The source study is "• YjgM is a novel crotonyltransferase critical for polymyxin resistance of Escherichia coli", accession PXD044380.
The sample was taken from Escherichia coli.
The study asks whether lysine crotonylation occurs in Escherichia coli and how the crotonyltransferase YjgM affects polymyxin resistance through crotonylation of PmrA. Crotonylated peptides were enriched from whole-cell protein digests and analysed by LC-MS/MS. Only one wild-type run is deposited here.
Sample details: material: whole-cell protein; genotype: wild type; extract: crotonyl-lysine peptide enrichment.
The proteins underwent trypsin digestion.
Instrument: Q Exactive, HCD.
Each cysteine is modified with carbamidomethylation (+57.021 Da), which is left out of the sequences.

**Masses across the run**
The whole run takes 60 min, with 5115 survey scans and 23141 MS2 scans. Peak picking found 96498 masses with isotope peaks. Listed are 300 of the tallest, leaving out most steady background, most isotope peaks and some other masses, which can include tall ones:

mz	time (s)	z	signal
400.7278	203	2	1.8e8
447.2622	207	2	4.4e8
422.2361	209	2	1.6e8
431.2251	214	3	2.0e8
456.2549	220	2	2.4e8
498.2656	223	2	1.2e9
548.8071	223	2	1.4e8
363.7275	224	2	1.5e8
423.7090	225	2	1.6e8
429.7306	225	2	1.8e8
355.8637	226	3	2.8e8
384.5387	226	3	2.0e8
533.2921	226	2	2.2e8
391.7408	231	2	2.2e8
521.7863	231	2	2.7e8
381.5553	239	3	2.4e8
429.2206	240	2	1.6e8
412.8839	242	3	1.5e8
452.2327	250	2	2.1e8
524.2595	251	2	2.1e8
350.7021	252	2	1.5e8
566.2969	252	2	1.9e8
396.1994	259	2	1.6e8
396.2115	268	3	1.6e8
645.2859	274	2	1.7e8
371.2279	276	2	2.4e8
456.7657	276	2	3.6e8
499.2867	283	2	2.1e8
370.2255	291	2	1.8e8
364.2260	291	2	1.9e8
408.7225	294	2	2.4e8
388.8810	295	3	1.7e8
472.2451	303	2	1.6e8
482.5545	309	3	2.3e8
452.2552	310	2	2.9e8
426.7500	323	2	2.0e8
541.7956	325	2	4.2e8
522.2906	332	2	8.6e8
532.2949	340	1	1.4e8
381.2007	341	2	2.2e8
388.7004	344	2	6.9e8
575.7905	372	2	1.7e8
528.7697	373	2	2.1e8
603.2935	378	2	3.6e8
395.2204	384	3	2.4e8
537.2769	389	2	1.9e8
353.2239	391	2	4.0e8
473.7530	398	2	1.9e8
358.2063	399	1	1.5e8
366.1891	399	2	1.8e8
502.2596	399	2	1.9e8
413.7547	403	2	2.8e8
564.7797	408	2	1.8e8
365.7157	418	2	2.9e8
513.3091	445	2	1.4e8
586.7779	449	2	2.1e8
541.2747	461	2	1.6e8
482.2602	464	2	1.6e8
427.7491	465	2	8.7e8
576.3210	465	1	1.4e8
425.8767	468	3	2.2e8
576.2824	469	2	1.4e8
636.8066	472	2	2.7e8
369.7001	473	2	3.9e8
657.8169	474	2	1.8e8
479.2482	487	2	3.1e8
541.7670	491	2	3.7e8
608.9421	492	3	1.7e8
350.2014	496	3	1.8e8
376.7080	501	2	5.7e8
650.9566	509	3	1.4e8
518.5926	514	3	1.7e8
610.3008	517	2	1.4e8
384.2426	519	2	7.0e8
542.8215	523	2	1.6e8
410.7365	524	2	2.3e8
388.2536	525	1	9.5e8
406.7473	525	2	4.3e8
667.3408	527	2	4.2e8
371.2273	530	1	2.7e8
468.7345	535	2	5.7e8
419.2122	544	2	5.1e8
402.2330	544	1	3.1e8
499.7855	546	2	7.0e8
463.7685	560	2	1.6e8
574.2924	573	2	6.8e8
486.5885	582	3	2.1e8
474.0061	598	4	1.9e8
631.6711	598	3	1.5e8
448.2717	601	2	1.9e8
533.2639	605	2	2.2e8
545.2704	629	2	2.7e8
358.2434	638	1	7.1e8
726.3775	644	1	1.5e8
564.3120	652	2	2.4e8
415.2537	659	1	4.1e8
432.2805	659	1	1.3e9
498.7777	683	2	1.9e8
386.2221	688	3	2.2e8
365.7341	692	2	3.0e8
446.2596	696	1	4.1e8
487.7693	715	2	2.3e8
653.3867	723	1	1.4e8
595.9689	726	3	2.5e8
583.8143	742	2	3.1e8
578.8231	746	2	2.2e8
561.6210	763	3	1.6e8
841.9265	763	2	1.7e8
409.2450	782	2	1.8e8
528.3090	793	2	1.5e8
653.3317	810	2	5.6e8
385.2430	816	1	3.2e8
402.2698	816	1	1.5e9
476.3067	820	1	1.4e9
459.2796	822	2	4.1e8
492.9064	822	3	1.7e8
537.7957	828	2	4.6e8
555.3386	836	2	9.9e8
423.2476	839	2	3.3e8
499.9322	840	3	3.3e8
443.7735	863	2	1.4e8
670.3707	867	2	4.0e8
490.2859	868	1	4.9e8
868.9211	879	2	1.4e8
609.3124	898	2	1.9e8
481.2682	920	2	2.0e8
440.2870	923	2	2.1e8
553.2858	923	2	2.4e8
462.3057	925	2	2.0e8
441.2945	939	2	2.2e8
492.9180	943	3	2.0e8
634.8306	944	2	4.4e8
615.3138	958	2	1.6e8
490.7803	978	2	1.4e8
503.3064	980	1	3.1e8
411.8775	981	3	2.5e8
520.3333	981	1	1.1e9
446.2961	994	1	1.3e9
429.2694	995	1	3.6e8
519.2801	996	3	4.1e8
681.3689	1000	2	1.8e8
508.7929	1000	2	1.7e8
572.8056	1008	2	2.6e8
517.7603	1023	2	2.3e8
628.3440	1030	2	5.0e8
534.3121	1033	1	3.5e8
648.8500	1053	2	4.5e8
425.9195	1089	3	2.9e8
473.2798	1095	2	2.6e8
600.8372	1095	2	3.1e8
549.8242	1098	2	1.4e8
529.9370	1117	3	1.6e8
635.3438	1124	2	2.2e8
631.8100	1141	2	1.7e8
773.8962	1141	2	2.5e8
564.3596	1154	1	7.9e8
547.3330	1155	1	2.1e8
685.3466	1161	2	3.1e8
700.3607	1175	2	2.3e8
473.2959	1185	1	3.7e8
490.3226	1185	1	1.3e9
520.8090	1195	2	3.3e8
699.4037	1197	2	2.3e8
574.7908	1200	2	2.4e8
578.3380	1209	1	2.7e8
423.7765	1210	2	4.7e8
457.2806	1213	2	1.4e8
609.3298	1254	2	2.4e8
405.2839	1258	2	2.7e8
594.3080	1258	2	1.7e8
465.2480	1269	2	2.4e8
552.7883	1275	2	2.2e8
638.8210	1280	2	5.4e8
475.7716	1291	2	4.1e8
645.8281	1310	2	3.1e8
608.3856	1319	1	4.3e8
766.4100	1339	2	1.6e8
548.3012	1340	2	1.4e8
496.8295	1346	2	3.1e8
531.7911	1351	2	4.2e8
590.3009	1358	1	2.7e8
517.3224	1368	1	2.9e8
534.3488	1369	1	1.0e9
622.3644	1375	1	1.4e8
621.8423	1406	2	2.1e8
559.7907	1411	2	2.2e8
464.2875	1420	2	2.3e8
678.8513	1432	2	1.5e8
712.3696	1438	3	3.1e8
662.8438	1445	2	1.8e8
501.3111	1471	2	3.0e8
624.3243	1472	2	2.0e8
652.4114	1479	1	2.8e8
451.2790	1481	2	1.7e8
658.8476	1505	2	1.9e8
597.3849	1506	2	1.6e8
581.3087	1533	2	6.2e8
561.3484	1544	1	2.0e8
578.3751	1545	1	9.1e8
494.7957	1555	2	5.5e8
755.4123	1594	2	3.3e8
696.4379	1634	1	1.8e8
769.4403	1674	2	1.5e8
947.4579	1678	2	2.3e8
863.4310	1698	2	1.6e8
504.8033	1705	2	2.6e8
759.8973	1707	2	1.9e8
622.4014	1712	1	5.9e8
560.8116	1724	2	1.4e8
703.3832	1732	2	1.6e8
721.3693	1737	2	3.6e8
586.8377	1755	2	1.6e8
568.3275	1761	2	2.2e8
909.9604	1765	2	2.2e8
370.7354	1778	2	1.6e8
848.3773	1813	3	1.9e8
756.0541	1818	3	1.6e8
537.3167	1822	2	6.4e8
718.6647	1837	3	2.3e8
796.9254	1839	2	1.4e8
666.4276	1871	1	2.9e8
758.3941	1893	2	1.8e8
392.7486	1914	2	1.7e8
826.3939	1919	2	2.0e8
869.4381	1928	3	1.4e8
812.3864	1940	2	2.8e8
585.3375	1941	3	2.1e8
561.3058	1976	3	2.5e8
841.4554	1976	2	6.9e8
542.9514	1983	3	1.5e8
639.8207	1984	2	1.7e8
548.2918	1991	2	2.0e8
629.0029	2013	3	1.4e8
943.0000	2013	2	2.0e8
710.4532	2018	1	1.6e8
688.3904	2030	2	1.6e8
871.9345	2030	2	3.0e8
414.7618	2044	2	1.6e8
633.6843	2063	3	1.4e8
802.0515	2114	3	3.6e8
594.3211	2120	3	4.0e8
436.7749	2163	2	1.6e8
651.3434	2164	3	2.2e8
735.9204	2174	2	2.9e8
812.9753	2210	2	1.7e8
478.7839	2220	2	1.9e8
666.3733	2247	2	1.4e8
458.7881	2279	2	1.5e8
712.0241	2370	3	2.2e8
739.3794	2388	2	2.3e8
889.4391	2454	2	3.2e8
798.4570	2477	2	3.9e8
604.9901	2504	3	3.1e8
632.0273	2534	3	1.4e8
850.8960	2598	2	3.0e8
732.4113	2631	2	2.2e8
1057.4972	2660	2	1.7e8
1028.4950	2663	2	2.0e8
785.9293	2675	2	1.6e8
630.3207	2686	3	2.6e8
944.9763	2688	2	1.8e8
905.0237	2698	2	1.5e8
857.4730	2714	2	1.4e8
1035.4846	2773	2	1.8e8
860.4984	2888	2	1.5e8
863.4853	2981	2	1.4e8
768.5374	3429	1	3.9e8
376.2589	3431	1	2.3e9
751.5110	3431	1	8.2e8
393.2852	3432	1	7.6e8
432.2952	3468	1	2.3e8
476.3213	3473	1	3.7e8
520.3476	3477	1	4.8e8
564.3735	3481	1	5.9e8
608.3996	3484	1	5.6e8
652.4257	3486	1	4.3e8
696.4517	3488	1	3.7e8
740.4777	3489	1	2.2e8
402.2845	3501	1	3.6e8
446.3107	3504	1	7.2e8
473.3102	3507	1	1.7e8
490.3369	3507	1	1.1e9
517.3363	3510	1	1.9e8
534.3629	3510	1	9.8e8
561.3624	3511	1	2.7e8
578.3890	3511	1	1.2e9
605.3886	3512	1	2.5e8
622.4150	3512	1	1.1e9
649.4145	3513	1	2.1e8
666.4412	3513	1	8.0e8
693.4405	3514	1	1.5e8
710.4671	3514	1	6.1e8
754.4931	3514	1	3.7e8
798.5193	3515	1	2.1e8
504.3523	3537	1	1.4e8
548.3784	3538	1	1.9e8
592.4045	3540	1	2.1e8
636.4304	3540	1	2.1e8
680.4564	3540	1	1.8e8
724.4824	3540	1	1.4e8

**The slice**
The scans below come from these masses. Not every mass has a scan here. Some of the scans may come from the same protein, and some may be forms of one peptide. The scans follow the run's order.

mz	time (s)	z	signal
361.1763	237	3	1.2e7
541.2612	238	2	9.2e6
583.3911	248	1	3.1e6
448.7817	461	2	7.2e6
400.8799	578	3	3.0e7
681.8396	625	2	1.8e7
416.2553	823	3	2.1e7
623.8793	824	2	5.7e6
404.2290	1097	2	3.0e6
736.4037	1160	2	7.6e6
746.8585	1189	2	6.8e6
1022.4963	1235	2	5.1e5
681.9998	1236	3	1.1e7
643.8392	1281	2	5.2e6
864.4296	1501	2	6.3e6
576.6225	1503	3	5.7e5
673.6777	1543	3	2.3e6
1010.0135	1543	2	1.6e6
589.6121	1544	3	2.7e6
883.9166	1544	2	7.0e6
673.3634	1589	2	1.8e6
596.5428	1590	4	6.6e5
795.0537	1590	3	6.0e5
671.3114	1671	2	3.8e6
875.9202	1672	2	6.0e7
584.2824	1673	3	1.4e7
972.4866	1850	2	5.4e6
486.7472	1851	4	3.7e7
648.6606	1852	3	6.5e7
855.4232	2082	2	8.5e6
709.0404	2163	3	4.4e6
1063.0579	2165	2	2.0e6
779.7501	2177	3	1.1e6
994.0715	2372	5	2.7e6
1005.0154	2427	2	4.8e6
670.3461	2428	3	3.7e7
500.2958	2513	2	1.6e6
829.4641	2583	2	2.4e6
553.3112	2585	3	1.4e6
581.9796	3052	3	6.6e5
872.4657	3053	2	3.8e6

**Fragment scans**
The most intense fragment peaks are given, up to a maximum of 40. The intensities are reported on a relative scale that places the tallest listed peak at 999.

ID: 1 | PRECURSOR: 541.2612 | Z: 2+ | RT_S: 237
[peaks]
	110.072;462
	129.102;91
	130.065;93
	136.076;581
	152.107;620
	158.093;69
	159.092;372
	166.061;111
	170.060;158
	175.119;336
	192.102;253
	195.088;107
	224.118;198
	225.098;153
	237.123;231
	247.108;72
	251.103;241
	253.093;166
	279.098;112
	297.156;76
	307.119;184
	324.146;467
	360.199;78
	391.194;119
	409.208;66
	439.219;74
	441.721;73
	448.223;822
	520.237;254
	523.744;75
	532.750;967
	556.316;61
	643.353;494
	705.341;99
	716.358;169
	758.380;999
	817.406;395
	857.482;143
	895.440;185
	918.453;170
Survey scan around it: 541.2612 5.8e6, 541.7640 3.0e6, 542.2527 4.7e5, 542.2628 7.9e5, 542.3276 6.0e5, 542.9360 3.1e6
Assignment: WHDSK(cr)ANR (99%)
Fragment ions: 110.072 is imm. H, 158.093 is y1-17, 159.092 is imm. W, 175.119 is y1, 225.098 is int(HD-28), 253.093 is int(HD), 324.146 is b2, 360.199 is y3, 439.219 is y7-18^2+, 448.223 is y7^2+, 532.750 is prec-17^2+, 556.316 is y4, 643.353 is y5, 758.380 is y6, 895.440 is y7

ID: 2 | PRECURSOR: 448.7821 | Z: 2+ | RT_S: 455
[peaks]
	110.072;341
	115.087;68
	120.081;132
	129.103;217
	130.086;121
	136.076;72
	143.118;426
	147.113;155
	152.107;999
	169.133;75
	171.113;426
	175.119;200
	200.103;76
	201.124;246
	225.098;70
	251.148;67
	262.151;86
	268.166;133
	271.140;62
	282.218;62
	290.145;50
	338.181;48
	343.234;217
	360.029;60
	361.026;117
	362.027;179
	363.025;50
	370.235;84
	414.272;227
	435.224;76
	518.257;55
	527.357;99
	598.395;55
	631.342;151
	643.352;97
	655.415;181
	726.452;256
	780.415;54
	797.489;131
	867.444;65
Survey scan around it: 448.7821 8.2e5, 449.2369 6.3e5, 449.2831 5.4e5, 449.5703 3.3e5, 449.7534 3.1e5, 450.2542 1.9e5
Assignment: VAAGAIAK(cr)K (99%)
Fragment ions: 129.103 is y1-18, 130.086 is y1-17, 143.118 is a2, 147.113 is y1, 171.113 is b2, 200.103 is int(AAG), 271.140 is int(AAGA), 343.234 is y2, 414.272 is y3, 527.357 is y4, 598.395 is y5, 655.415 is y6, 726.452 is y7, 797.489 is y8

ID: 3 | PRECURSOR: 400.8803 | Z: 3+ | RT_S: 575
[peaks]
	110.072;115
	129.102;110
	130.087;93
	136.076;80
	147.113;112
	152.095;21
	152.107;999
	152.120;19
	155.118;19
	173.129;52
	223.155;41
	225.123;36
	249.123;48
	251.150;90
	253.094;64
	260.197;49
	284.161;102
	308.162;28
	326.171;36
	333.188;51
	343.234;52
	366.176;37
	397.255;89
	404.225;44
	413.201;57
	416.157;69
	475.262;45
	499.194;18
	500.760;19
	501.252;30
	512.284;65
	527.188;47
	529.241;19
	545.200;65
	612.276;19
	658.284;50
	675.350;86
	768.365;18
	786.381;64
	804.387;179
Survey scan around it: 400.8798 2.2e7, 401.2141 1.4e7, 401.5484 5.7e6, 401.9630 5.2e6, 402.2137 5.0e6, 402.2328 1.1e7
Assignment: LSK(cr)EYDHIK (99%)
Fragment ions: 110.072 is imm. H, 129.102 is y1-18, 130.087 is y1-17, 136.076 is imm. Y, 147.113 is y1, 173.129 is a2, 260.197 is y2, 366.176 is int(DHI), 397.255 is y3, 413.201 is int(SK(cr)E), 416.157 is int(YDH), 500.760 is y7^2+, 512.284 is y4, 529.241 is int(YDHI), 545.200 is int(EYDH), 675.350 is y5

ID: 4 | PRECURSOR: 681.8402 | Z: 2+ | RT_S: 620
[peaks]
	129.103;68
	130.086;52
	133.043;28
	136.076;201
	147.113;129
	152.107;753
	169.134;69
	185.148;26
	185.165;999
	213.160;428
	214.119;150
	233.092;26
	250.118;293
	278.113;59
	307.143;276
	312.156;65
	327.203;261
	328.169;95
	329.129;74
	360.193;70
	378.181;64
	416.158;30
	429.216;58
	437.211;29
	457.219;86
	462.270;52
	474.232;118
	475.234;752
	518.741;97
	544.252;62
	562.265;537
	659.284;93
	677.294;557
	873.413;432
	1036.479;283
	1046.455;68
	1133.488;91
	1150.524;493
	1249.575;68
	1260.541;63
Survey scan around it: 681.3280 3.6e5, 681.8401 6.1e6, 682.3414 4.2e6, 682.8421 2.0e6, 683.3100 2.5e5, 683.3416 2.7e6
Assignment: IVNYK(cr)DSPACK (99%)
Fragment ions: 129.103 is y1-18, 130.086 is y1-17, 133.043 is imm. C(cam), 136.076 is imm. Y, 147.113 is y1, 185.165 is a2, 213.160 is b2, 214.119 is int(VN), 250.118 is int(NY-28), 278.113 is int(NY), 307.143 is y2, 312.156 is int(K(cr)D), 327.203 is b3, 329.129 is int(PAC), 360.193 is int(YK(cr)), 378.181 is y3, 416.158 is int(SPAC), 437.211 is y7^2+, 474.232 is int(NYK(cr)), 475.234 is y4, 518.741 is y8^2+, 544.252 is y5-18, 562.265 is y5, 659.284 is y6-18, 677.294 is y6, 873.413 is y7, 1036.479 is y8, 1133.488 is y9-17, 1150.524 is y9

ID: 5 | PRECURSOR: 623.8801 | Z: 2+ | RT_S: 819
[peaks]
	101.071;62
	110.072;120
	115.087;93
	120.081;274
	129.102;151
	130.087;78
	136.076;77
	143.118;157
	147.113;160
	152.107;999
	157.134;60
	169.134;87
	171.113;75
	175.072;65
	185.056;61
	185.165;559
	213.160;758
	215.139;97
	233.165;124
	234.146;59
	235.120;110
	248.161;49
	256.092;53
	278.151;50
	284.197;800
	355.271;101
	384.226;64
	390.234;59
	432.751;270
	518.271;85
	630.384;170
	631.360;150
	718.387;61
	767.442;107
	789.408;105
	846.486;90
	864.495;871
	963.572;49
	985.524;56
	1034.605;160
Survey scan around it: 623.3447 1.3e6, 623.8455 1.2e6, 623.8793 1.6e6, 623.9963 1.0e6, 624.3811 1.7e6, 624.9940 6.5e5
Assignment: LVAVPHSK(cr)LSK (99%)
Fragment ions: 110.072 is imm. H, 129.102 is y1-18, 130.087 is y1-17, 143.118 is int(VA-28), 147.113 is y1, 171.113 is int(VA), 185.165 is a2, 213.160 is b2, 234.146 is y2, 235.120 is int(PH), 284.197 is b3, 384.226 is y6^2+, 432.751 is y7^2+, 518.271 is int(PHSK(cr)), 630.384 is y5, 631.360 is int(PHSK(cr)L), 718.387 is int(PHSK(cr)LS), 767.442 is y6, 846.486 is y7-18, 864.495 is y7, 963.572 is y8, 1034.605 is y9

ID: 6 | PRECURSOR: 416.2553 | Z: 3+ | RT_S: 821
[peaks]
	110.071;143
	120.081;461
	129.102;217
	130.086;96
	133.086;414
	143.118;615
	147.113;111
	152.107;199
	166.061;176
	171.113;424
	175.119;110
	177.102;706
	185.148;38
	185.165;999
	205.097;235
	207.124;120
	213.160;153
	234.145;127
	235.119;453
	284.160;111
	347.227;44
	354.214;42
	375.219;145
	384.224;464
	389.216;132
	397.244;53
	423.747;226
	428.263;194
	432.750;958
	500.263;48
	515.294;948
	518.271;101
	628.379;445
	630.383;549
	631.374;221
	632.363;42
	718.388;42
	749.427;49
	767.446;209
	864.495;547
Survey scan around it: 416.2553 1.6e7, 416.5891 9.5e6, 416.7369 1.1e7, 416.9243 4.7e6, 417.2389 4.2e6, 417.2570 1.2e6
Same neutral mass as scan 5, at another charge and at about the same time. The peaks in common include that scan's b2, y1, y2, y5, y6, y6^2+, y7 and y7^2+.
Assignment: LVAVPHSK(cr)LSK (99%)
Fragment ions: 110.071 is imm. H, 129.102 is y1-18, 130.086 is y1-17, 143.118 is int(VA-28), 147.113 is y1, 171.113 is int(VA), 185.165 is a2, 207.124 is int(PH-28), 213.160 is b2, 234.145 is y2, 235.119 is int(PH), 284.160 is int(SK(cr)), 347.227 is y3, 375.219 is y6-18^2+, 384.224 is y6^2+, 397.244 is int(SK(cr)L), 423.747 is y7-18^2+, 432.750 is y7^2+, 518.271 is int(PHSK(cr)), 630.383 is y5, 718.388 is int(PHSK(cr)LS), 749.427 is y6-18, 767.446 is y6, 864.495 is y7

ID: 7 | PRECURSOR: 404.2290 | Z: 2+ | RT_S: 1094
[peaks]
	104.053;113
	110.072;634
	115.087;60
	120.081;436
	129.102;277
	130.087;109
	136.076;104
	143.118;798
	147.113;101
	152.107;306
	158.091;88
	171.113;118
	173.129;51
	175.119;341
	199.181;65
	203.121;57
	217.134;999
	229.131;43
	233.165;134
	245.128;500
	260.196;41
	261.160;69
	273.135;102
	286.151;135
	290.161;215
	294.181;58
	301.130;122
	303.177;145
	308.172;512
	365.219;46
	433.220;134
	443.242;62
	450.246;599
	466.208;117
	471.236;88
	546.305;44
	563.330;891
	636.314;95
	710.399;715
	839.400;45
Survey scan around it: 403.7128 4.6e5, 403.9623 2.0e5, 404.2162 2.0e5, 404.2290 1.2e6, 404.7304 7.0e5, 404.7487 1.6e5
Assignment: PFIFGAR (90%)
Fragment ions: 120.081 is imm. F, 158.091 is y1-17, 175.119 is y1, 217.134 is a2, 229.131 is y2-17, 233.165 is int(FI-28), 245.128 is b2, 261.160 is int(FI), 286.151 is y3-17, 303.177 is y3, 433.220 is y4-17, 450.246 is y4, 546.305 is y5-17, 563.330 is y5, 710.399 is y6

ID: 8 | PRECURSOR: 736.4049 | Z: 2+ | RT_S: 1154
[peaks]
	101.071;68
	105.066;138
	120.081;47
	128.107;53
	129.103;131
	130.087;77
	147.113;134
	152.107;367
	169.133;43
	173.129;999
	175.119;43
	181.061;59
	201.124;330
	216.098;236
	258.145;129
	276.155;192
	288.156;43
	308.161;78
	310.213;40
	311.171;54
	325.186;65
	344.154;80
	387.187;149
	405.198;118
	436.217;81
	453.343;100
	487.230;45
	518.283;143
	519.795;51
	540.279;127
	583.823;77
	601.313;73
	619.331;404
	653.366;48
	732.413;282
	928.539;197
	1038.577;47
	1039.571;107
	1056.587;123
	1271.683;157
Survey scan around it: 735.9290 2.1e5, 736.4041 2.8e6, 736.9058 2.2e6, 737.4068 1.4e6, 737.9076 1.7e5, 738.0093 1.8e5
Assignment: SISQQK(cr)ITLEEK (99%)
Fragment ions: 101.071 is imm. Q, 129.103 is y1-18, 130.087 is y1-17, 147.113 is y1, 173.129 is a2, 201.124 is b2, 216.098 is int(SQ), 258.145 is y2-18, 276.155 is y2, 288.156 is b3, 310.213 is int(K(cr)I), 325.186 is int(QK(cr)), 344.154 is int(SQQ), 387.187 is y3-18, 405.198 is y3, 518.283 is y4, 519.795 is y8-18^2+, 540.279 is int(SQQK(cr)), 583.823 is y9-18^2+, 619.331 is y5, 732.413 is y6, 928.539 is y7, 1038.577 is y8-18, 1039.571 is y8-17, 1056.587 is y8, 1271.683 is y10

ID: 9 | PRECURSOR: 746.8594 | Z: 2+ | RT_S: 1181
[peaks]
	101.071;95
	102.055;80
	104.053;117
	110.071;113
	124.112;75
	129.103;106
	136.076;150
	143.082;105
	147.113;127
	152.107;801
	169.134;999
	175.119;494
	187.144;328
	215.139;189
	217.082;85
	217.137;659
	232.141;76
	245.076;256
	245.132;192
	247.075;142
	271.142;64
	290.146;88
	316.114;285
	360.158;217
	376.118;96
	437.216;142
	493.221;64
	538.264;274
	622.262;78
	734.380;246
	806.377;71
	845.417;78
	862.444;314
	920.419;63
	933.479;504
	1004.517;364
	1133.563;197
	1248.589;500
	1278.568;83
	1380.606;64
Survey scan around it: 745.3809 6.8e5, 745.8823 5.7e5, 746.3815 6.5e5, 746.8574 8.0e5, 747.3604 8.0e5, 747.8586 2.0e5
Assignment: LMDEAAQK(cr)TFDR (99%)
Fragment ions: 101.071 is imm. Q, 102.055 is imm. E, 104.053 is imm. M, 143.082 is int(AA), 175.119 is y1, 217.082 is int(DE-28), 217.137 is a2, 245.076 is int(DE), 245.132 is b2, 247.075 is int(MD), 271.142 is int(AAQ), 290.146 is y2, 316.114 is int(DEA), 360.158 is b3, 376.118 is int(MDE), 437.216 is y3, 538.264 is y4, 734.380 is y5, 845.417 is y6-17, 862.444 is y6, 933.479 is y7, 1004.517 is y8, 1133.563 is y9, 1248.589 is y10

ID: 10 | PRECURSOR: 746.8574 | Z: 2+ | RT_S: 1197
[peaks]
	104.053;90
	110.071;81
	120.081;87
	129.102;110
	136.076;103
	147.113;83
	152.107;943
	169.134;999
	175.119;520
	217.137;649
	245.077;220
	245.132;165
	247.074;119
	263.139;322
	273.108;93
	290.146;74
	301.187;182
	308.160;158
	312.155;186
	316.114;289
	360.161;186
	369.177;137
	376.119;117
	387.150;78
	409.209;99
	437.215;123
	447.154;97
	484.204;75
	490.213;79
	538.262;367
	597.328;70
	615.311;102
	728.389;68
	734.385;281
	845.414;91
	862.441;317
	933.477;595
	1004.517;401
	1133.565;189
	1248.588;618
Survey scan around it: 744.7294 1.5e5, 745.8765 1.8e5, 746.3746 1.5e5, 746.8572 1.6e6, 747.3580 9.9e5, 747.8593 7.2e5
Same precursor as scan 9 and at about the same time. Recurring here: that scan's y3, y4, y5, y6, y7, y8, y9 and y10.
Assignment: LMDEAAQK(cr)TFDR (99%)
Fragment ions: 104.053 is imm. M, 120.081 is imm. F, 175.119 is y1, 217.137 is a2, 245.077 is int(DE), 245.132 is b2, 247.074 is int(MD), 290.146 is y2, 316.114 is int(DEA), 360.161 is b3, 376.119 is int(MDE), 387.150 is int(DEAA), 437.215 is y3, 447.154 is int(MDEA), 538.262 is y4, 734.385 is y5, 845.414 is y6-17, 862.441 is y6, 933.477 is y7, 1004.517 is y8, 1133.565 is y9, 1248.588 is y10

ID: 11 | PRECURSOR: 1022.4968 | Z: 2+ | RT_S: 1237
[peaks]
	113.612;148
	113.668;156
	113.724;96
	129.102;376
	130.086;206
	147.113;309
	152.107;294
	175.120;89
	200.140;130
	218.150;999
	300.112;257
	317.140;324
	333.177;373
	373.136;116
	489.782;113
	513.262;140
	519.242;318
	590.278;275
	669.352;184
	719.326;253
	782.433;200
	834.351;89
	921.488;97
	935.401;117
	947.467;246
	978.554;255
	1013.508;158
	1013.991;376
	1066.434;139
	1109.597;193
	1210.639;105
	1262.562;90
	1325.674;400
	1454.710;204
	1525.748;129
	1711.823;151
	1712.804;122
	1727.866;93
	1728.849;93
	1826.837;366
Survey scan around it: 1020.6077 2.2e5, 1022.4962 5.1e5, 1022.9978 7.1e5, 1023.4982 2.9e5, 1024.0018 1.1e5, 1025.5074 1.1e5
Assignment: CRPVGVLK(cr)MTDEAGEDAK (99%)
Fragment ions: 129.102 is y1-18, 130.086 is y1-17, 147.113 is y1, 200.140 is y2-18, 218.150 is y2, 300.112 is b2-17, 317.140 is b2, 333.177 is y3, 373.136 is int(DEAG), 513.262 is b4, 519.242 is y5, 590.278 is y6, 669.352 is b6, 719.326 is y7, 782.433 is b7, 834.351 is y8, 935.401 is y9, 978.554 is b8, 1013.991 is prec-17^2+, 1066.434 is y10, 1109.597 is b9, 1210.639 is b10, 1262.562 is y11, 1325.674 is b11, 1454.710 is b12, 1525.748 is b13, 1711.823 is b15, 1727.866 is y16, 1826.837 is b16

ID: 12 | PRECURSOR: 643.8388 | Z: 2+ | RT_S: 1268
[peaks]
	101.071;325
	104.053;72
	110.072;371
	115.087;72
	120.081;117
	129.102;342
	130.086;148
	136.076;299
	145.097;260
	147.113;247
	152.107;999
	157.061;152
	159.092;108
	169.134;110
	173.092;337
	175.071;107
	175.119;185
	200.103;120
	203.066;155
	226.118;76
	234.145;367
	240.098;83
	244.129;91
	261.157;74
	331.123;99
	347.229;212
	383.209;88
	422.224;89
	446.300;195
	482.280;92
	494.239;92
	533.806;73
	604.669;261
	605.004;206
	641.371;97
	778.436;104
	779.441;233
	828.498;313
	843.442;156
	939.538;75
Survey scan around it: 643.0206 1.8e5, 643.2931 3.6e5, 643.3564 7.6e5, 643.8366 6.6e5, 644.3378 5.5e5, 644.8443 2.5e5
Assignment: SDQQWK(cr)VLSK (99%)
Fragment ions: 101.071 is imm. Q, 129.102 is y1-18, 130.086 is y1-17, 147.113 is y1, 159.092 is imm. W, 175.071 is a2, 203.066 is b2, 234.145 is y2, 331.123 is b3, 347.229 is y3, 446.300 is y4, 482.280 is int(WK(cr)V), 533.806 is y8-18^2+, 828.498 is y6, 939.538 is y7-17

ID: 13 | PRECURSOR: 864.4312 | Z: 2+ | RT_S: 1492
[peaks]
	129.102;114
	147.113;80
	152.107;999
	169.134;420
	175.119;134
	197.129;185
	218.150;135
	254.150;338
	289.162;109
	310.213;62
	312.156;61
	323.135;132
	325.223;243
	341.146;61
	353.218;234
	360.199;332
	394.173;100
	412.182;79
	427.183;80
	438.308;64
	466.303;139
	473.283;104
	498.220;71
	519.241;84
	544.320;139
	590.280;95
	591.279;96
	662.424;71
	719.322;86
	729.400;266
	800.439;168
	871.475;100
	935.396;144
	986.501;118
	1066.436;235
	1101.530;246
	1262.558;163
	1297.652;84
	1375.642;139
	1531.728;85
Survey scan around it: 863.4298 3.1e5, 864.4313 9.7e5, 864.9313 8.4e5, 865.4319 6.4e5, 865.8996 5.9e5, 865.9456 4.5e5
Against scan 11, the neutral mass is about 316.13 Da lighter. Recurring here: scan 11's y1, y2, y5, y6, y7, y9, y10 and y11. Shifted by that mass: scan 11's b4 to 197.129 (b2 here), b6 to 353.218 (b4 here), b7 to 466.303 (b5 here), b8 to 662.424 (b6 here).
Assignment: PVGVLK(cr)MTDEAGEDAK (90%)
Fragment ions: 129.102 is y1-18, 147.113 is y1, 169.134 is a2, 197.129 is b2, 218.150 is y2, 254.150 is b3, 325.223 is a4, 353.218 is b4, 438.308 is a5, 466.303 is b5, 519.241 is y5, 590.280 is y6, 662.424 is b6, 719.322 is y7, 935.396 is y9, 1066.436 is y10, 1262.558 is y11, 1375.642 is y12, 1531.728 is y14

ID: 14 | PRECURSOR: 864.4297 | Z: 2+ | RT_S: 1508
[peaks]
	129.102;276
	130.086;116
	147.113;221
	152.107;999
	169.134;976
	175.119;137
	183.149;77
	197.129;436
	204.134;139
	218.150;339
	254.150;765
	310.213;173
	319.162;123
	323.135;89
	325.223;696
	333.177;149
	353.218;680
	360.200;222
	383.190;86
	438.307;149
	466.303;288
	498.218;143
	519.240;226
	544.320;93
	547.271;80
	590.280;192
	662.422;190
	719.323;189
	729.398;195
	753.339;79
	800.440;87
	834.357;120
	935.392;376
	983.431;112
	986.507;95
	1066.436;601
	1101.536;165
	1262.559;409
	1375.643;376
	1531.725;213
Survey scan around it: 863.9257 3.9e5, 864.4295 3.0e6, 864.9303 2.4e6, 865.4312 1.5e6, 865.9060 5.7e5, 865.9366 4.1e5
The same precursor as scan 13 and at about the same time. The peaks in common include that scan's y5, y6, y7, y9, y10, y11, y12 and y14.
Assignment: PVGVLK(cr)MTDEAGEDAK (90%)
Fragment ions: 129.102 is y1-18, 130.086 is y1-17, 147.113 is y1, 169.134 is a2, 197.129 is b2, 218.150 is y2, 254.150 is b3, 310.213 is int(LK(cr)), 325.223 is a4, 333.177 is y3, 353.218 is b4, 438.307 is a5, 466.303 is b5, 519.240 is y5, 590.280 is y6, 662.422 is b6, 719.323 is y7, 935.392 is y9, 1066.436 is y10, 1262.559 is y11, 1375.643 is y12, 1531.725 is y14

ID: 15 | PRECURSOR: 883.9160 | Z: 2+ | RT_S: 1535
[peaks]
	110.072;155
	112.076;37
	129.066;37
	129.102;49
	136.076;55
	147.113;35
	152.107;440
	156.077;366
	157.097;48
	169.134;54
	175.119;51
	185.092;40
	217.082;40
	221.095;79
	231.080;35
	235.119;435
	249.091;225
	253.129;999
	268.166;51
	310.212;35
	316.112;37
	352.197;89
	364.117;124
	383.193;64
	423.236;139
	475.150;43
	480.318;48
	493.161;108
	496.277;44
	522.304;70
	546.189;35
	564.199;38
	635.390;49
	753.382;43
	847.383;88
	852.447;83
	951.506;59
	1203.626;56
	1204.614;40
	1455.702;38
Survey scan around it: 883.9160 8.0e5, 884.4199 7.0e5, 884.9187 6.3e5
Assignment: M(ox)TDEAGEDAK(cr)LVAVPH (90%)
Fragment ions: 110.072 is imm. H, 129.066 is int(AG), 156.077 is y1, 185.092 is b2-64, 217.082 is int(TD), 221.095 is a2, 231.080 is b2-18, 235.119 is y2-18, 249.091 is b2, 253.129 is y2, 268.166 is int(AK(cr)), 310.212 is int(K(cr)L), 316.112 is int(DEA), 352.197 is y3, 364.117 is b3, 383.193 is int(DAK(cr)), 423.236 is y4, 475.150 is b4-18, 480.318 is int(AK(cr)LV), 493.161 is b4, 496.277 is int(DAK(cr)L), 522.304 is y5, 546.189 is b5-18, 564.199 is b5, 635.390 is y6

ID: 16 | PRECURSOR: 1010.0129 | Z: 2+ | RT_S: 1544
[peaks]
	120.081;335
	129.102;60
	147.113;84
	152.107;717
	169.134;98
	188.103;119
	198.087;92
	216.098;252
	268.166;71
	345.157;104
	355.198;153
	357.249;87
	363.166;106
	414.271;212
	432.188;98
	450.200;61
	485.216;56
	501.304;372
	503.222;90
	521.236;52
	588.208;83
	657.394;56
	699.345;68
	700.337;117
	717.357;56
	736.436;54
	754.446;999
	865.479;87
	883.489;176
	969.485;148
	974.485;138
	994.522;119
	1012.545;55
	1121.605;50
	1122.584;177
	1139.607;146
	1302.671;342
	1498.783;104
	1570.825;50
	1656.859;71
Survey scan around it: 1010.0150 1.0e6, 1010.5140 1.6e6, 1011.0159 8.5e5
Assignment: NTFSAK(cr)YQQEPGVSGPLK (99%)
Fragment ions: 120.081 is imm. F, 129.102 is y1-18, 147.113 is y1, 188.103 is a2, 198.087 is b2-18, 216.098 is b2, 268.166 is int(AK(cr)), 345.157 is b3-18, 355.198 is int(SAK(cr)), 357.249 is y3, 363.166 is b3, 414.271 is y4, 432.188 is b4-18, 450.200 is b4, 501.304 is y5, 503.222 is b5-18, 521.236 is b5, 657.394 is y7, 699.345 is b6-18, 700.337 is b6-17, 717.357 is b6, 736.436 is y8-18, 754.446 is y8, 865.479 is y9-18, 883.489 is y9, 994.522 is y10-17, 1121.605 is y11-18, 1122.584 is y11-17, 1139.607 is y11, 1302.671 is y12, 1498.783 is y13, 1656.859 is y15

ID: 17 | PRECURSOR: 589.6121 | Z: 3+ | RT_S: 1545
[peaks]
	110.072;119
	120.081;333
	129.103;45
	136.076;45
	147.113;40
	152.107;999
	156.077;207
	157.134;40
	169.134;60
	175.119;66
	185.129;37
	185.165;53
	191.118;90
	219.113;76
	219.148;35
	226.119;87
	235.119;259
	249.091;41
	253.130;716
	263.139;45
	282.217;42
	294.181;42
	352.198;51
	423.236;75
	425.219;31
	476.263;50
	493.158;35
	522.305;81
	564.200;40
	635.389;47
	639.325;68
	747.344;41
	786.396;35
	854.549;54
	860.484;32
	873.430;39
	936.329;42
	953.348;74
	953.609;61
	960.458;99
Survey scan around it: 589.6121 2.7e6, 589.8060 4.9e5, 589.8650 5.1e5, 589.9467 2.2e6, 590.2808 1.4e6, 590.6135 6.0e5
The same neutral mass as scan 15, in a different charge state and at about the same time. Recurring here: that scan's b4, b5, y1, y2, y3, y4, y5 and y6.
Assignment: M(ox)TDEAGEDAK(cr)LVAVPH (90%)
Fragment ions: 110.072 is imm. H, 156.077 is y1, 235.119 is y2-18, 249.091 is b2, 253.130 is y2, 352.198 is y3, 423.236 is y4, 493.158 is b4, 522.305 is y5, 564.200 is b5, 635.389 is y6, 936.329 is b9

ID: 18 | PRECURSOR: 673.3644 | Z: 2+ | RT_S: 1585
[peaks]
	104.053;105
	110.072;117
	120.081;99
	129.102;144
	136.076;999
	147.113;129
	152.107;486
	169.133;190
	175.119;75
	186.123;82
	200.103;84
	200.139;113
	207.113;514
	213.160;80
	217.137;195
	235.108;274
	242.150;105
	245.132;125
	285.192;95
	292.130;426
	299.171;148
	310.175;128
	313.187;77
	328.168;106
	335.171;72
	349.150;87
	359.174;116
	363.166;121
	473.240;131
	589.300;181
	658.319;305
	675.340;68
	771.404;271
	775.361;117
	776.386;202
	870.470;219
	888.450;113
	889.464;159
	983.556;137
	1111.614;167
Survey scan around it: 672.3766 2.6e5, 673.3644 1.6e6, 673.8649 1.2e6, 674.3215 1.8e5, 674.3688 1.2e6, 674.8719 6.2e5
Assignment: YAGALVLGQYYK (99%)
Fragment ions: 129.102 is y1-18, 136.076 is imm. Y, 147.113 is y1, 200.103 is int(AGA), 207.113 is a2, 213.160 is int(LV), 235.108 is b2, 242.150 is int(GAL), 292.130 is b3, 299.171 is int(LGQ), 310.175 is y2, 313.187 is int(AGAL), 335.171 is a4, 349.150 is int(GQY), 363.166 is b4, 473.240 is y3, 658.319 is y5, 771.404 is y6, 870.470 is y7, 983.556 is y8, 1111.614 is y10

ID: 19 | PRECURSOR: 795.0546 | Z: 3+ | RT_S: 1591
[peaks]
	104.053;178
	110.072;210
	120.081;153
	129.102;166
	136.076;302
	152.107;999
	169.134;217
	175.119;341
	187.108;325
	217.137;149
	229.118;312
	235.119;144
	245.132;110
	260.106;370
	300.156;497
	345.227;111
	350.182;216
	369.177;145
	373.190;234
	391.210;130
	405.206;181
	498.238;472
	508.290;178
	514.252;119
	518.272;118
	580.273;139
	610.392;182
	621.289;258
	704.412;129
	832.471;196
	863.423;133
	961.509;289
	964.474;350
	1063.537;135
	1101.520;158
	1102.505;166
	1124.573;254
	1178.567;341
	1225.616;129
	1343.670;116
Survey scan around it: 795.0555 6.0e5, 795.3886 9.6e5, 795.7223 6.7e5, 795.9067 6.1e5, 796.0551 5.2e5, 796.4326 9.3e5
Assignment: DVFRPGHADYTYEQK(cr)YGLR (99%)
Fragment ions: 110.072 is imm. H, 120.081 is imm. F, 136.076 is imm. Y, 175.119 is y1, 187.108 is a2, 345.227 is y3, 405.206 is b7^2+, 498.238 is b9^2+, 508.290 is y4, 518.272 is b4, 621.289 is b11-18^2+, 704.412 is y5, 832.471 is y6, 863.423 is b8-17, 961.509 is y7, 1124.573 is y8, 1225.616 is y9

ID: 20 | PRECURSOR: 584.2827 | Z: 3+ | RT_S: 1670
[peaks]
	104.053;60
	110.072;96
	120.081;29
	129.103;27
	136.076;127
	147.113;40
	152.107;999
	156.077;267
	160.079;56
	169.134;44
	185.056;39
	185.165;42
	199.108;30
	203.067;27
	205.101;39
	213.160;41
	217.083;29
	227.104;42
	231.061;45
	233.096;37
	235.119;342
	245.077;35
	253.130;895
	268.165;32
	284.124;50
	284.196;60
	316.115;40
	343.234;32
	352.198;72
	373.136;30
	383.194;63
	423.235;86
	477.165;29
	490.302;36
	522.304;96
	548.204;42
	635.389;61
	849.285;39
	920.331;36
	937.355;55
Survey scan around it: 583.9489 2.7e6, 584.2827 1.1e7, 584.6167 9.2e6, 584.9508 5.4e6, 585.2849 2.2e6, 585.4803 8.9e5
Relative to scan 17, this peptide measures about 15.99 Da lighter. Shared peaks include scan 17's y1, y2, y3, y4, y5 and y6. Moved by the same mass: scan 17's b2 to 233.096, b4 to 477.165, b5 to 548.204, b9 to 920.331.
Assignment: MTDEAGEDAK(cr)LVAVPH (90%)
Fragment ions: 104.053 is imm. M, 110.072 is imm. H, 156.077 is y1, 185.165 is int(LV-28), 205.101 is a2, 213.160 is int(LV), 217.083 is int(TD), 233.096 is b2, 235.119 is y2-18, 245.077 is int(DE), 253.130 is y2, 268.165 is int(AK(cr)), 284.196 is int(LVA), 316.115 is int(DEA), 352.198 is y3, 373.136 is int(DEAG), 383.194 is int(DAK(cr)), 423.235 is y4, 477.165 is b4, 522.304 is y5, 548.204 is b5, 635.389 is y6, 849.285 is b8, 920.331 is b9

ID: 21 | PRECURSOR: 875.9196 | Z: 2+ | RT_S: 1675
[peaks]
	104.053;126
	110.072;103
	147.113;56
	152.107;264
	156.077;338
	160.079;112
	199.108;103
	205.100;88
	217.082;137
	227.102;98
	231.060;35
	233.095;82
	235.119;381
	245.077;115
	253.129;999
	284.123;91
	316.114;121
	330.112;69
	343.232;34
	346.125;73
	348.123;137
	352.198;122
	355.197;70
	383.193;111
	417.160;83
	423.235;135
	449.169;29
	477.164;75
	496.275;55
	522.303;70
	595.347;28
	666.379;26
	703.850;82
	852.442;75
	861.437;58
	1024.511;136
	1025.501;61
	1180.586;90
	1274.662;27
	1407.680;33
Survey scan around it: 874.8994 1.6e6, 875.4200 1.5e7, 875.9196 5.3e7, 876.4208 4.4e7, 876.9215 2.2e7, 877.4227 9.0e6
The same neutral mass as scan 20, in a different charge state and at about the same time. Recurring here: that scan's b2, b4, y1, y2, y3, y4 and y5.
Assignment: MTDEAGEDAK(cr)LVAVPH (90%)
Fragment ions: 104.053 is imm. M, 110.072 is imm. H, 156.077 is y1, 205.100 is a2, 217.082 is int(TD), 233.095 is b2, 235.119 is y2-18, 245.077 is int(DE), 253.129 is y2, 316.114 is int(DEA), 330.112 is b3-18, 346.125 is int(TDE), 348.123 is b3, 352.198 is y3, 383.193 is int(DAK(cr)), 417.160 is int(TDEA), 423.235 is y4, 449.169 is a4, 477.164 is b4, 496.275 is int(DAK(cr)L), 522.303 is y5

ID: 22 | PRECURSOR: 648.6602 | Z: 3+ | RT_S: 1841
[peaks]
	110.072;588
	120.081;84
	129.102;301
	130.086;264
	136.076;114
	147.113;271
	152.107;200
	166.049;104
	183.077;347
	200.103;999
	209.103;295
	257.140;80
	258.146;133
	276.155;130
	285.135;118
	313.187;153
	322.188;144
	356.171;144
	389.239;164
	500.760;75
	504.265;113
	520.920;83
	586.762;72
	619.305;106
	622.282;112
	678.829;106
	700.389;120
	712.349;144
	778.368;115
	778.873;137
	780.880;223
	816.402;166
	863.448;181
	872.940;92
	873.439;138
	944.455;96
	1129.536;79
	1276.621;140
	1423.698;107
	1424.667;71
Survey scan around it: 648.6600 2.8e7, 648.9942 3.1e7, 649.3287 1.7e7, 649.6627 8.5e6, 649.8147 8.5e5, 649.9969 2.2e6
Assignment: AQIAHFFEHYK(cr)DLEK (99%)
Fragment ions: 110.072 is imm. H, 120.081 is imm. F, 129.102 is y1-18, 130.086 is y1-17, 136.076 is imm. Y, 147.113 is y1, 183.077 is b2-17, 200.103 is b2, 209.103 is int(AH), 257.140 is int(HF-28), 258.146 is y2-18, 276.155 is y2, 285.135 is int(HF), 313.187 is b3, 322.188 is int(IAH), 356.171 is int(AHF), 389.239 is y3, 500.760 is y7^2+, 504.265 is y4, 700.389 is y5, 712.349 is y10^2+, 778.368 is b12^2+, 778.873 is b12^2+ isotope, 780.880 is y11^2+, 816.402 is y12^2+, 863.448 is y6, 872.940 is y13^2+, 873.439 is y13^2+ isotope, 944.455 is b8, 1276.621 is y9, 1423.698 is y10

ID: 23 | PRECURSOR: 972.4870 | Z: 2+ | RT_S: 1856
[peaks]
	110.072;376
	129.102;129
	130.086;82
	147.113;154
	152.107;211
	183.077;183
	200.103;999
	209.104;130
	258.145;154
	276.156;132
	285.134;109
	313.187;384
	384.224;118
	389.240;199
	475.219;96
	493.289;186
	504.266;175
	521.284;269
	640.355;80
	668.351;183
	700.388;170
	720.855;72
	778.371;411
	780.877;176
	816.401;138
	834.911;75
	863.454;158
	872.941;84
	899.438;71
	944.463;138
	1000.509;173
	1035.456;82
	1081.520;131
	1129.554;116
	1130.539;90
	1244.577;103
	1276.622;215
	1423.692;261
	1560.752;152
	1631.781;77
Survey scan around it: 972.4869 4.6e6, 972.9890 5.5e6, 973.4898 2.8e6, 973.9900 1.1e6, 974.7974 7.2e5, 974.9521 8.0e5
The same neutral mass as scan 22, at another charge and at about the same time. Shared peaks include scan 22's y4, y5, y6, y9, y10, y11^2+, y12^2+ and y13^2+.
Assignment: AQIAHFFEHYK(cr)DLEK (99%)
Fragment ions: 110.072 is imm. H, 129.102 is y1-18, 130.086 is y1-17, 147.113 is y1, 183.077 is b2-17, 200.103 is b2, 209.104 is int(AH), 258.145 is y2-18, 276.156 is y2, 285.134 is int(HF), 313.187 is b3, 384.224 is b4, 389.240 is y3, 475.219 is int(YK(cr)D), 493.289 is a5, 504.266 is y4, 521.284 is b5, 640.355 is a6, 668.351 is b6, 700.388 is y5, 720.855 is b11^2+, 778.371 is b12^2+, 780.877 is y11^2+, 816.401 is y12^2+, 834.911 is b13^2+, 863.454 is y6, 872.941 is y13^2+, 899.438 is b14^2+, 944.463 is b8, 1000.509 is y7, 1081.520 is b9, 1129.554 is y8, 1244.577 is b10, 1276.622 is y9, 1423.692 is y10, 1560.752 is y11, 1631.781 is y12

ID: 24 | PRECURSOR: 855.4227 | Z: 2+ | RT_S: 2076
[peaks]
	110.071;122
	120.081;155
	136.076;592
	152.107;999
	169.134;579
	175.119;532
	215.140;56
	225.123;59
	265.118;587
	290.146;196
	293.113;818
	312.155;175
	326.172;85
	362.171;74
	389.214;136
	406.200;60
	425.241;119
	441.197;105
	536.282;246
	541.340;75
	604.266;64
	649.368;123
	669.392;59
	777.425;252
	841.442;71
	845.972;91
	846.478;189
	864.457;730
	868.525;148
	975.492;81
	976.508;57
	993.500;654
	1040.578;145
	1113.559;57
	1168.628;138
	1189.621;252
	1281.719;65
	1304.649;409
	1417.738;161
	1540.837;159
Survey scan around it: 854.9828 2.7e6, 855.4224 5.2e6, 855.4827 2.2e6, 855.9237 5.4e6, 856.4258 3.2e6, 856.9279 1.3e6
Assignment: YEIDK(cr)ESGALFVDR (99%)
Fragment ions: 120.081 is imm. F, 136.076 is imm. Y, 175.119 is y1, 265.118 is a2, 290.146 is y2, 293.113 is b2, 312.155 is int(DK(cr)), 326.172 is int(K(cr)E), 362.171 is int(FVD), 389.214 is y3, 406.200 is b3, 425.241 is int(IDK(cr)), 441.197 is int(DK(cr)E), 536.282 is y4, 649.368 is y5, 777.425 is y7, 864.457 is y8, 975.492 is y9-18, 993.500 is y9, 1189.621 is y10, 1304.649 is y11, 1417.738 is y12

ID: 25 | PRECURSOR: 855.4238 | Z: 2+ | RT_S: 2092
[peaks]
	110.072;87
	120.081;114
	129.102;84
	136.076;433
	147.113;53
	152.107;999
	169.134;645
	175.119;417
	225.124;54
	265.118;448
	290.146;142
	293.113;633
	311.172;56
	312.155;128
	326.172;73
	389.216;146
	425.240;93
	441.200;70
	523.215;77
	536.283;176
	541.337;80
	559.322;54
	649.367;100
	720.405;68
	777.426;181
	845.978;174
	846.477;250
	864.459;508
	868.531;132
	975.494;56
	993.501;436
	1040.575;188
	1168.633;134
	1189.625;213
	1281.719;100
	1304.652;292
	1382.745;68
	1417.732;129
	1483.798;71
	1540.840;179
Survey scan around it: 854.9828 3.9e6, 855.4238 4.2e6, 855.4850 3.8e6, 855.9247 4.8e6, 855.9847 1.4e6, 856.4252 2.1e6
Same precursor as scan 24 and at about the same time. Shared peaks include that scan's y4, y5, y7, y8, y9, y10, y11 and y12.
Assignment: YEIDK(cr)ESGALFVDR (99%)
Fragment ions: 120.081 is imm. F, 136.076 is imm. Y, 175.119 is y1, 265.118 is a2, 290.146 is y2, 293.113 is b2, 312.155 is int(DK(cr)), 326.172 is int(K(cr)E), 389.216 is y3, 425.240 is int(IDK(cr)), 441.200 is int(DK(cr)E), 536.283 is y4, 649.367 is y5, 720.405 is y6, 777.426 is y7, 864.459 is y8, 975.494 is y9-18, 993.501 is y9, 1189.625 is y10, 1304.652 is y11, 1417.732 is y12

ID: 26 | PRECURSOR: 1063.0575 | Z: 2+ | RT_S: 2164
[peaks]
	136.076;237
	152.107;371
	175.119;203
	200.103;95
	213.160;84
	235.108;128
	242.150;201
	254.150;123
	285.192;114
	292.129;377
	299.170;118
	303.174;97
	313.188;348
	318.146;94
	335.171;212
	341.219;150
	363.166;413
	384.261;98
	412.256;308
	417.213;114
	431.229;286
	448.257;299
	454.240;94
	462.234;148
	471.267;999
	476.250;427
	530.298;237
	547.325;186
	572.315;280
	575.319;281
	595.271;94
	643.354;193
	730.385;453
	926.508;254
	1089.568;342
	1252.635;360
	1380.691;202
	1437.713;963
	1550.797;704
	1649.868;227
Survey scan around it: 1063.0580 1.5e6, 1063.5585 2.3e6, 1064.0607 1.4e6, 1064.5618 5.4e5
Relative to scan 18, this peptide measures about 779.39 Da heavier. The peaks in common include that scan's b2, b3 and b4. Moved by the same mass: that scan's y1 to 926.508 (y8 here), y2 to 1089.568 (y9 here), y3 to 1252.635 (y10 here), y5 to 1437.713 (y12 here), y6 to 1550.797 (y13 here).
Assignment: YAGALVLGQYYK(cr)SATPAQR (99%)
Fragment ions: 136.076 is imm. Y, 175.119 is y1, 200.103 is int(AQ), 213.160 is int(LV), 235.108 is b2, 242.150 is int(GAL), 292.129 is b3, 299.170 is int(LGQ), 303.174 is y2, 313.188 is int(AGAL), 335.171 is a4, 341.219 is int(GALV), 363.166 is b4, 448.257 is a5, 454.240 is y4-17, 462.234 is int(LGQY), 471.267 is y4, 476.250 is b5, 547.325 is a6, 572.315 is y5, 575.319 is b6, 643.354 is y6, 730.385 is y7, 926.508 is y8, 1089.568 is y9, 1252.635 is y10, 1380.691 is y11, 1437.713 is y12, 1550.797 is y13, 1649.868 is y14

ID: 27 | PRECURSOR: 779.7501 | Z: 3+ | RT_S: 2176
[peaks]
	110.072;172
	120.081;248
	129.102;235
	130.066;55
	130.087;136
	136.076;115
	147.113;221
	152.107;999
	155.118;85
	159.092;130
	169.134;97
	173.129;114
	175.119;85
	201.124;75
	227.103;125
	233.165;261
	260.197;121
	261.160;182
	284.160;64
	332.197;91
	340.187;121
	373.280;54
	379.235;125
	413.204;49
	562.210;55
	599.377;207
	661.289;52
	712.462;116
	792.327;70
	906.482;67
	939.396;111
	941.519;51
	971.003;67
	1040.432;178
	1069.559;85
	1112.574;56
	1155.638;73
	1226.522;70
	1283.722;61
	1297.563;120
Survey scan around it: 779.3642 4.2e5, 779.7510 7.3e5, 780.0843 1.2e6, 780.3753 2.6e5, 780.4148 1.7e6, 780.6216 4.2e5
Assignment: LSK(cr)EYDHIKDVNDLPELLK (99%)
Fragment ions: 110.072 is imm. H, 129.102 is y1-18, 130.087 is y1-17, 136.076 is imm. Y, 147.113 is y1, 173.129 is a2, 201.124 is b2, 260.197 is y2, 340.187 is int(LPE), 373.280 is y3, 379.235 is b3-18, 413.204 is int(SK(cr)E), 599.377 is y5, 712.462 is y6, 906.482 is y15^2+, 971.003 is y16^2+, 1112.574 is y18^2+, 1283.722 is y11

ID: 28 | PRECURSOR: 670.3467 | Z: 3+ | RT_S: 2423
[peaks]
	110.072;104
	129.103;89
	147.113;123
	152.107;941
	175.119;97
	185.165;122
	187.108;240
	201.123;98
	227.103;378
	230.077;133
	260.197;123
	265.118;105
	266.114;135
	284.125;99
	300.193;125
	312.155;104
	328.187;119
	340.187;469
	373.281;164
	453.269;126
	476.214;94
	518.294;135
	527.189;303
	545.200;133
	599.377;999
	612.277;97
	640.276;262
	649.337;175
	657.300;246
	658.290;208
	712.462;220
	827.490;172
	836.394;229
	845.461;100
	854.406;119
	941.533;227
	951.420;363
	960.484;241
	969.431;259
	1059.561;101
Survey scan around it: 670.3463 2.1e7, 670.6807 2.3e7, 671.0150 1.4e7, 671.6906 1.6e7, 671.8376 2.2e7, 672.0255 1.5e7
Compared with scan 27, this peptide measures about 328.21 Da lighter. The peaks in common include scan 27's y1, y2, y3, y5 and y6.
Assignment: EYDHIK(cr)DVNDLPELLK (99%)
Fragment ions: 110.072 is imm. H, 129.103 is y1-18, 147.113 is y1, 227.103 is int(PE), 230.077 is int(ND), 260.197 is y2, 265.118 is a2, 300.193 is y5^2+, 312.155 is int(K(cr)D), 340.187 is int(LPE), 373.281 is y3, 453.269 is int(LPEL), 476.214 is b7-18^2+, 527.189 is b4-18, 545.200 is b4, 599.377 is y5, 640.276 is b5-18, 658.290 is b5, 712.462 is y6, 827.490 is y7, 836.394 is b6-18, 854.406 is b6, 941.533 is y8, 951.420 is b7-18, 969.431 is b7

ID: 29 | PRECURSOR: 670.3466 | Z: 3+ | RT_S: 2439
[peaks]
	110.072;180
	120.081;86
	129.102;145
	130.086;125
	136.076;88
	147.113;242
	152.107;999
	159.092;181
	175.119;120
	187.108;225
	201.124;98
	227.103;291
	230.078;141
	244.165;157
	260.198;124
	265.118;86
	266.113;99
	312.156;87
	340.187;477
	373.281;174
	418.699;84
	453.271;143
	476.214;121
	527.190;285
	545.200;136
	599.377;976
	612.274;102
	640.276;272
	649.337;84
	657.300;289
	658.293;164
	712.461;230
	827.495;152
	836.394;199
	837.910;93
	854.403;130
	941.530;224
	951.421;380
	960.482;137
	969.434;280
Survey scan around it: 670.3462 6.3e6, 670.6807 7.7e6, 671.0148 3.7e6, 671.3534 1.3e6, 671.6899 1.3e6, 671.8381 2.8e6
Same precursor as scan 28 and at about the same time. Recurring here: scan 28's b7, y1, y2, y3, y5, y6, y7 and y8.
Assignment: EYDHIK(cr)DVNDLPELLK (99%)
Fragment ions: 110.072 is imm. H, 129.102 is y1-18, 130.086 is y1-17, 136.076 is imm. Y, 147.113 is y1, 227.103 is int(PE), 230.078 is int(ND), 260.198 is y2, 265.118 is a2, 312.156 is int(K(cr)D), 340.187 is int(LPE), 373.281 is y3, 418.699 is b6-18^2+, 453.271 is int(LPEL), 476.214 is b7-18^2+, 527.190 is b4-18, 545.200 is b4, 599.377 is y5, 640.276 is b5-18, 712.461 is y6, 827.495 is y7, 836.394 is b6-18, 854.403 is b6, 941.530 is y8, 951.421 is b7-18, 969.434 is b7

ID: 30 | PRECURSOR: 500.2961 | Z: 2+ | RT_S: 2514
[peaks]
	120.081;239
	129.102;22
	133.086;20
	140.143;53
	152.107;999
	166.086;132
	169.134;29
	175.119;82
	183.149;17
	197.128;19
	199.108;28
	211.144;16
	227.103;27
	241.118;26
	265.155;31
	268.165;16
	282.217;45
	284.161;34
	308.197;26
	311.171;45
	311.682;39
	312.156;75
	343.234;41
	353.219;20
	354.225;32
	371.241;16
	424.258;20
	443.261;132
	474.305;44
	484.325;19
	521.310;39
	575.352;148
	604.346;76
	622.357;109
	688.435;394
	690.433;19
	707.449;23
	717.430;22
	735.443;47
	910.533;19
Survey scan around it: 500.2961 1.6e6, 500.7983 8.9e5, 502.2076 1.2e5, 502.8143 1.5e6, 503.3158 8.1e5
Assignment: TPIGGK(cr)IVF (90%)
Fragment ions: 120.081 is imm. F, 166.086 is y1, 199.108 is b2, 265.155 is y2, 268.165 is int(PIG), 311.171 is int(GGK(cr)), 311.682 is b6^2+, 424.258 is int(IGGK(cr)), 521.310 is int(PIGGK(cr)), 604.346 is b6-18, 622.357 is b6, 707.449 is a7, 717.430 is b7-18, 735.443 is b7

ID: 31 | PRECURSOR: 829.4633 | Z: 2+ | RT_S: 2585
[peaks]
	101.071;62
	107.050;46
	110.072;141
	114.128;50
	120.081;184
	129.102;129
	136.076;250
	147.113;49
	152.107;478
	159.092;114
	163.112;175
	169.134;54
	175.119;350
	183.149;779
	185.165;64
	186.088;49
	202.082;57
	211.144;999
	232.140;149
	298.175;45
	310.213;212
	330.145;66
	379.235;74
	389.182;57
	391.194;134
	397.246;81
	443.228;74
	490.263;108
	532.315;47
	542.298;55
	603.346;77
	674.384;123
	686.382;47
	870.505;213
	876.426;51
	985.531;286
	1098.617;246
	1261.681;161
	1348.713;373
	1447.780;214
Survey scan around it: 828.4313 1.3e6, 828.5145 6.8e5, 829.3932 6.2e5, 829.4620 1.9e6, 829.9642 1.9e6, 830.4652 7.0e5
Assignment: PLVSYIDK(cr)ALVTDR (90%)
Fragment ions: 136.076 is imm. Y, 175.119 is y1, 183.149 is a2, 211.144 is b2, 310.213 is b3, 379.235 is b4-18, 391.194 is y3, 397.246 is b4, 490.263 is y4, 542.298 is b5-18, 603.346 is y5, 674.384 is y6, 870.505 is y7, 985.531 is y8, 1098.617 is y9, 1261.681 is y10, 1348.713 is y11, 1447.780 is y12

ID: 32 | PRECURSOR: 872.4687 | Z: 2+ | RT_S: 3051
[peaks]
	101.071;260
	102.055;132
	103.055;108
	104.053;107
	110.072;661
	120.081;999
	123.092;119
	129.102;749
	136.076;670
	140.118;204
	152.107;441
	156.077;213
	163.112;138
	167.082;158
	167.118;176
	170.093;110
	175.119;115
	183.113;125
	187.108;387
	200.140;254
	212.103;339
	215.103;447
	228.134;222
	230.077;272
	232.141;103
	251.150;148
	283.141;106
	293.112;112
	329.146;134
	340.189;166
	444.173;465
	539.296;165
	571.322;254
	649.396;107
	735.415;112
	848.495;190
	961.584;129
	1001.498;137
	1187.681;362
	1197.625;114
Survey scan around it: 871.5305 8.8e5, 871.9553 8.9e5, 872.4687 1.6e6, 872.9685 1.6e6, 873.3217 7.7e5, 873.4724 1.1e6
Assignment: DVNDLPELLK(cr)AQIAH (90%)
Fragment ions: 101.071 is imm. Q, 102.055 is imm. E, 110.072 is imm. H, 156.077 is y1, 187.108 is a2, 215.103 is b2, 329.146 is b3, 340.189 is int(LPE), 444.173 is b4, 539.296 is y5, 649.396 is int(PELLK(cr)), 735.415 is y6, 848.495 is y7, 961.584 is y8, 1187.681 is y10

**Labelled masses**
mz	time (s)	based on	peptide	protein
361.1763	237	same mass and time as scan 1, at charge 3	WHDSK(cr)ANR	agp
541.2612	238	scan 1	WHDSK(cr)ANR	agp
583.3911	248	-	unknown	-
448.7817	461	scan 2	VAAGAIAK(cr)K	aroC
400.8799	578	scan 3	LSK(cr)EYDHIK	ppa
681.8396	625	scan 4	IVNYK(cr)DSPACK	agp
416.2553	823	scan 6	LVAVPHSK(cr)LSK	ppa
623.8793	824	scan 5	LVAVPHSK(cr)LSK	ppa
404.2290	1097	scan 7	PFIFGAR	-
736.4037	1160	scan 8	SISQQK(cr)ITLEEK	mlaC
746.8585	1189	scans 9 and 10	LMDEAAQK(cr)TFDR	mlaC
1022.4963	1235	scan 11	CRPVGVLK(cr)MTDEAGEDAK	ppa
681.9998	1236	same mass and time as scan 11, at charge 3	CRPVGVLK(cr)MTDEAGEDAK	ppa
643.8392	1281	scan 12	SDQQWK(cr)VLSK	agp
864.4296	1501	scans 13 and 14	PVGVLK(cr)MTDEAGEDAK	ppa
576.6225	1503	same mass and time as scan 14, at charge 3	PVGVLK(cr)MTDEAGEDAK	ppa
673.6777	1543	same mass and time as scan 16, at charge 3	NTFSAK(cr)YQQEPGVSGPLK	agp
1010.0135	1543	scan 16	NTFSAK(cr)YQQEPGVSGPLK	agp
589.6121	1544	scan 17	M(ox)TDEAGEDAK(cr)LVAVPH	ppa
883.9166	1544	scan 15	M(ox)TDEAGEDAK(cr)LVAVPH	ppa
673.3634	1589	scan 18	YAGALVLGQYYK	mlaC
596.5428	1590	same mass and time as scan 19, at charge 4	DVFRPGHADYTYEQK(cr)YGLR	aroC
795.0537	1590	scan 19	DVFRPGHADYTYEQK(cr)YGLR	aroC
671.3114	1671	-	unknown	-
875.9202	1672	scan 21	MTDEAGEDAK(cr)LVAVPH	ppa
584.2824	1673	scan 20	MTDEAGEDAK(cr)LVAVPH	ppa
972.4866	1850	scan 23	AQIAHFFEHYK(cr)DLEK	ppa
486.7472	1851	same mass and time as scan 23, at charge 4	AQIAHFFEHYK(cr)DLEK	ppa
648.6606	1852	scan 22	AQIAHFFEHYK(cr)DLEK	ppa
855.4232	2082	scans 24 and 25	YEIDK(cr)ESGALFVDR	ppa
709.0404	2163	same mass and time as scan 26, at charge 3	YAGALVLGQYYK(cr)SATPAQR	mlaC
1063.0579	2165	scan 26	YAGALVLGQYYK(cr)SATPAQR	mlaC
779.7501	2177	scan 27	LSK(cr)EYDHIKDVNDLPELLK	ppa
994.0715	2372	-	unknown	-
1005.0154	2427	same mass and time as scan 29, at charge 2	EYDHIK(cr)DVNDLPELLK	ppa
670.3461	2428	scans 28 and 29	EYDHIK(cr)DVNDLPELLK	ppa
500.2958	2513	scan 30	TPIGGK(cr)IVF	agp
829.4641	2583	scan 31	PLVSYIDK(cr)ALVTDR	agp
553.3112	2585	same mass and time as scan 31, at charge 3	PLVSYIDK(cr)ALVTDR	agp
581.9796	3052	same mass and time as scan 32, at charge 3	DVNDLPELLK(cr)AQIAH	ppa
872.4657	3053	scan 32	DVNDLPELLK(cr)AQIAH	ppa

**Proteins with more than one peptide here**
- Scans 1, 4, 12, 16, 30 and 31: 6 peptides of Glucose-1-phosphatase (agp, P19926). These scans cover residues 187-197, 209-226, 255-264, 286-299, 336-344 and 347-354 of its 413 residues.
- Scans 2 and 19: 2 peptides of Chorismate synthase (aroC, P63610). These scans cover residues 100-118 and 135-143 of its 361 residues.
- Scans 3, 5, 6, 11, 13, 14, 15, 17, 20, 21, 22, 23, 24, 25, 27, 28, 29 and 32: 10 peptides of Inorganic pyrophosphatase (ppa, P0A7B0). These scans cover residues 31-44 and 88-147 of its 176 residues.
- Scans 8, 9, 10, 18 and 26: 4 peptides of Intermembrane phospholipid transport system binding protein MlaC (mlaC, P0ADV7). These scans cover residues 30-41, 72-90 and 199-210 of its 211 residues.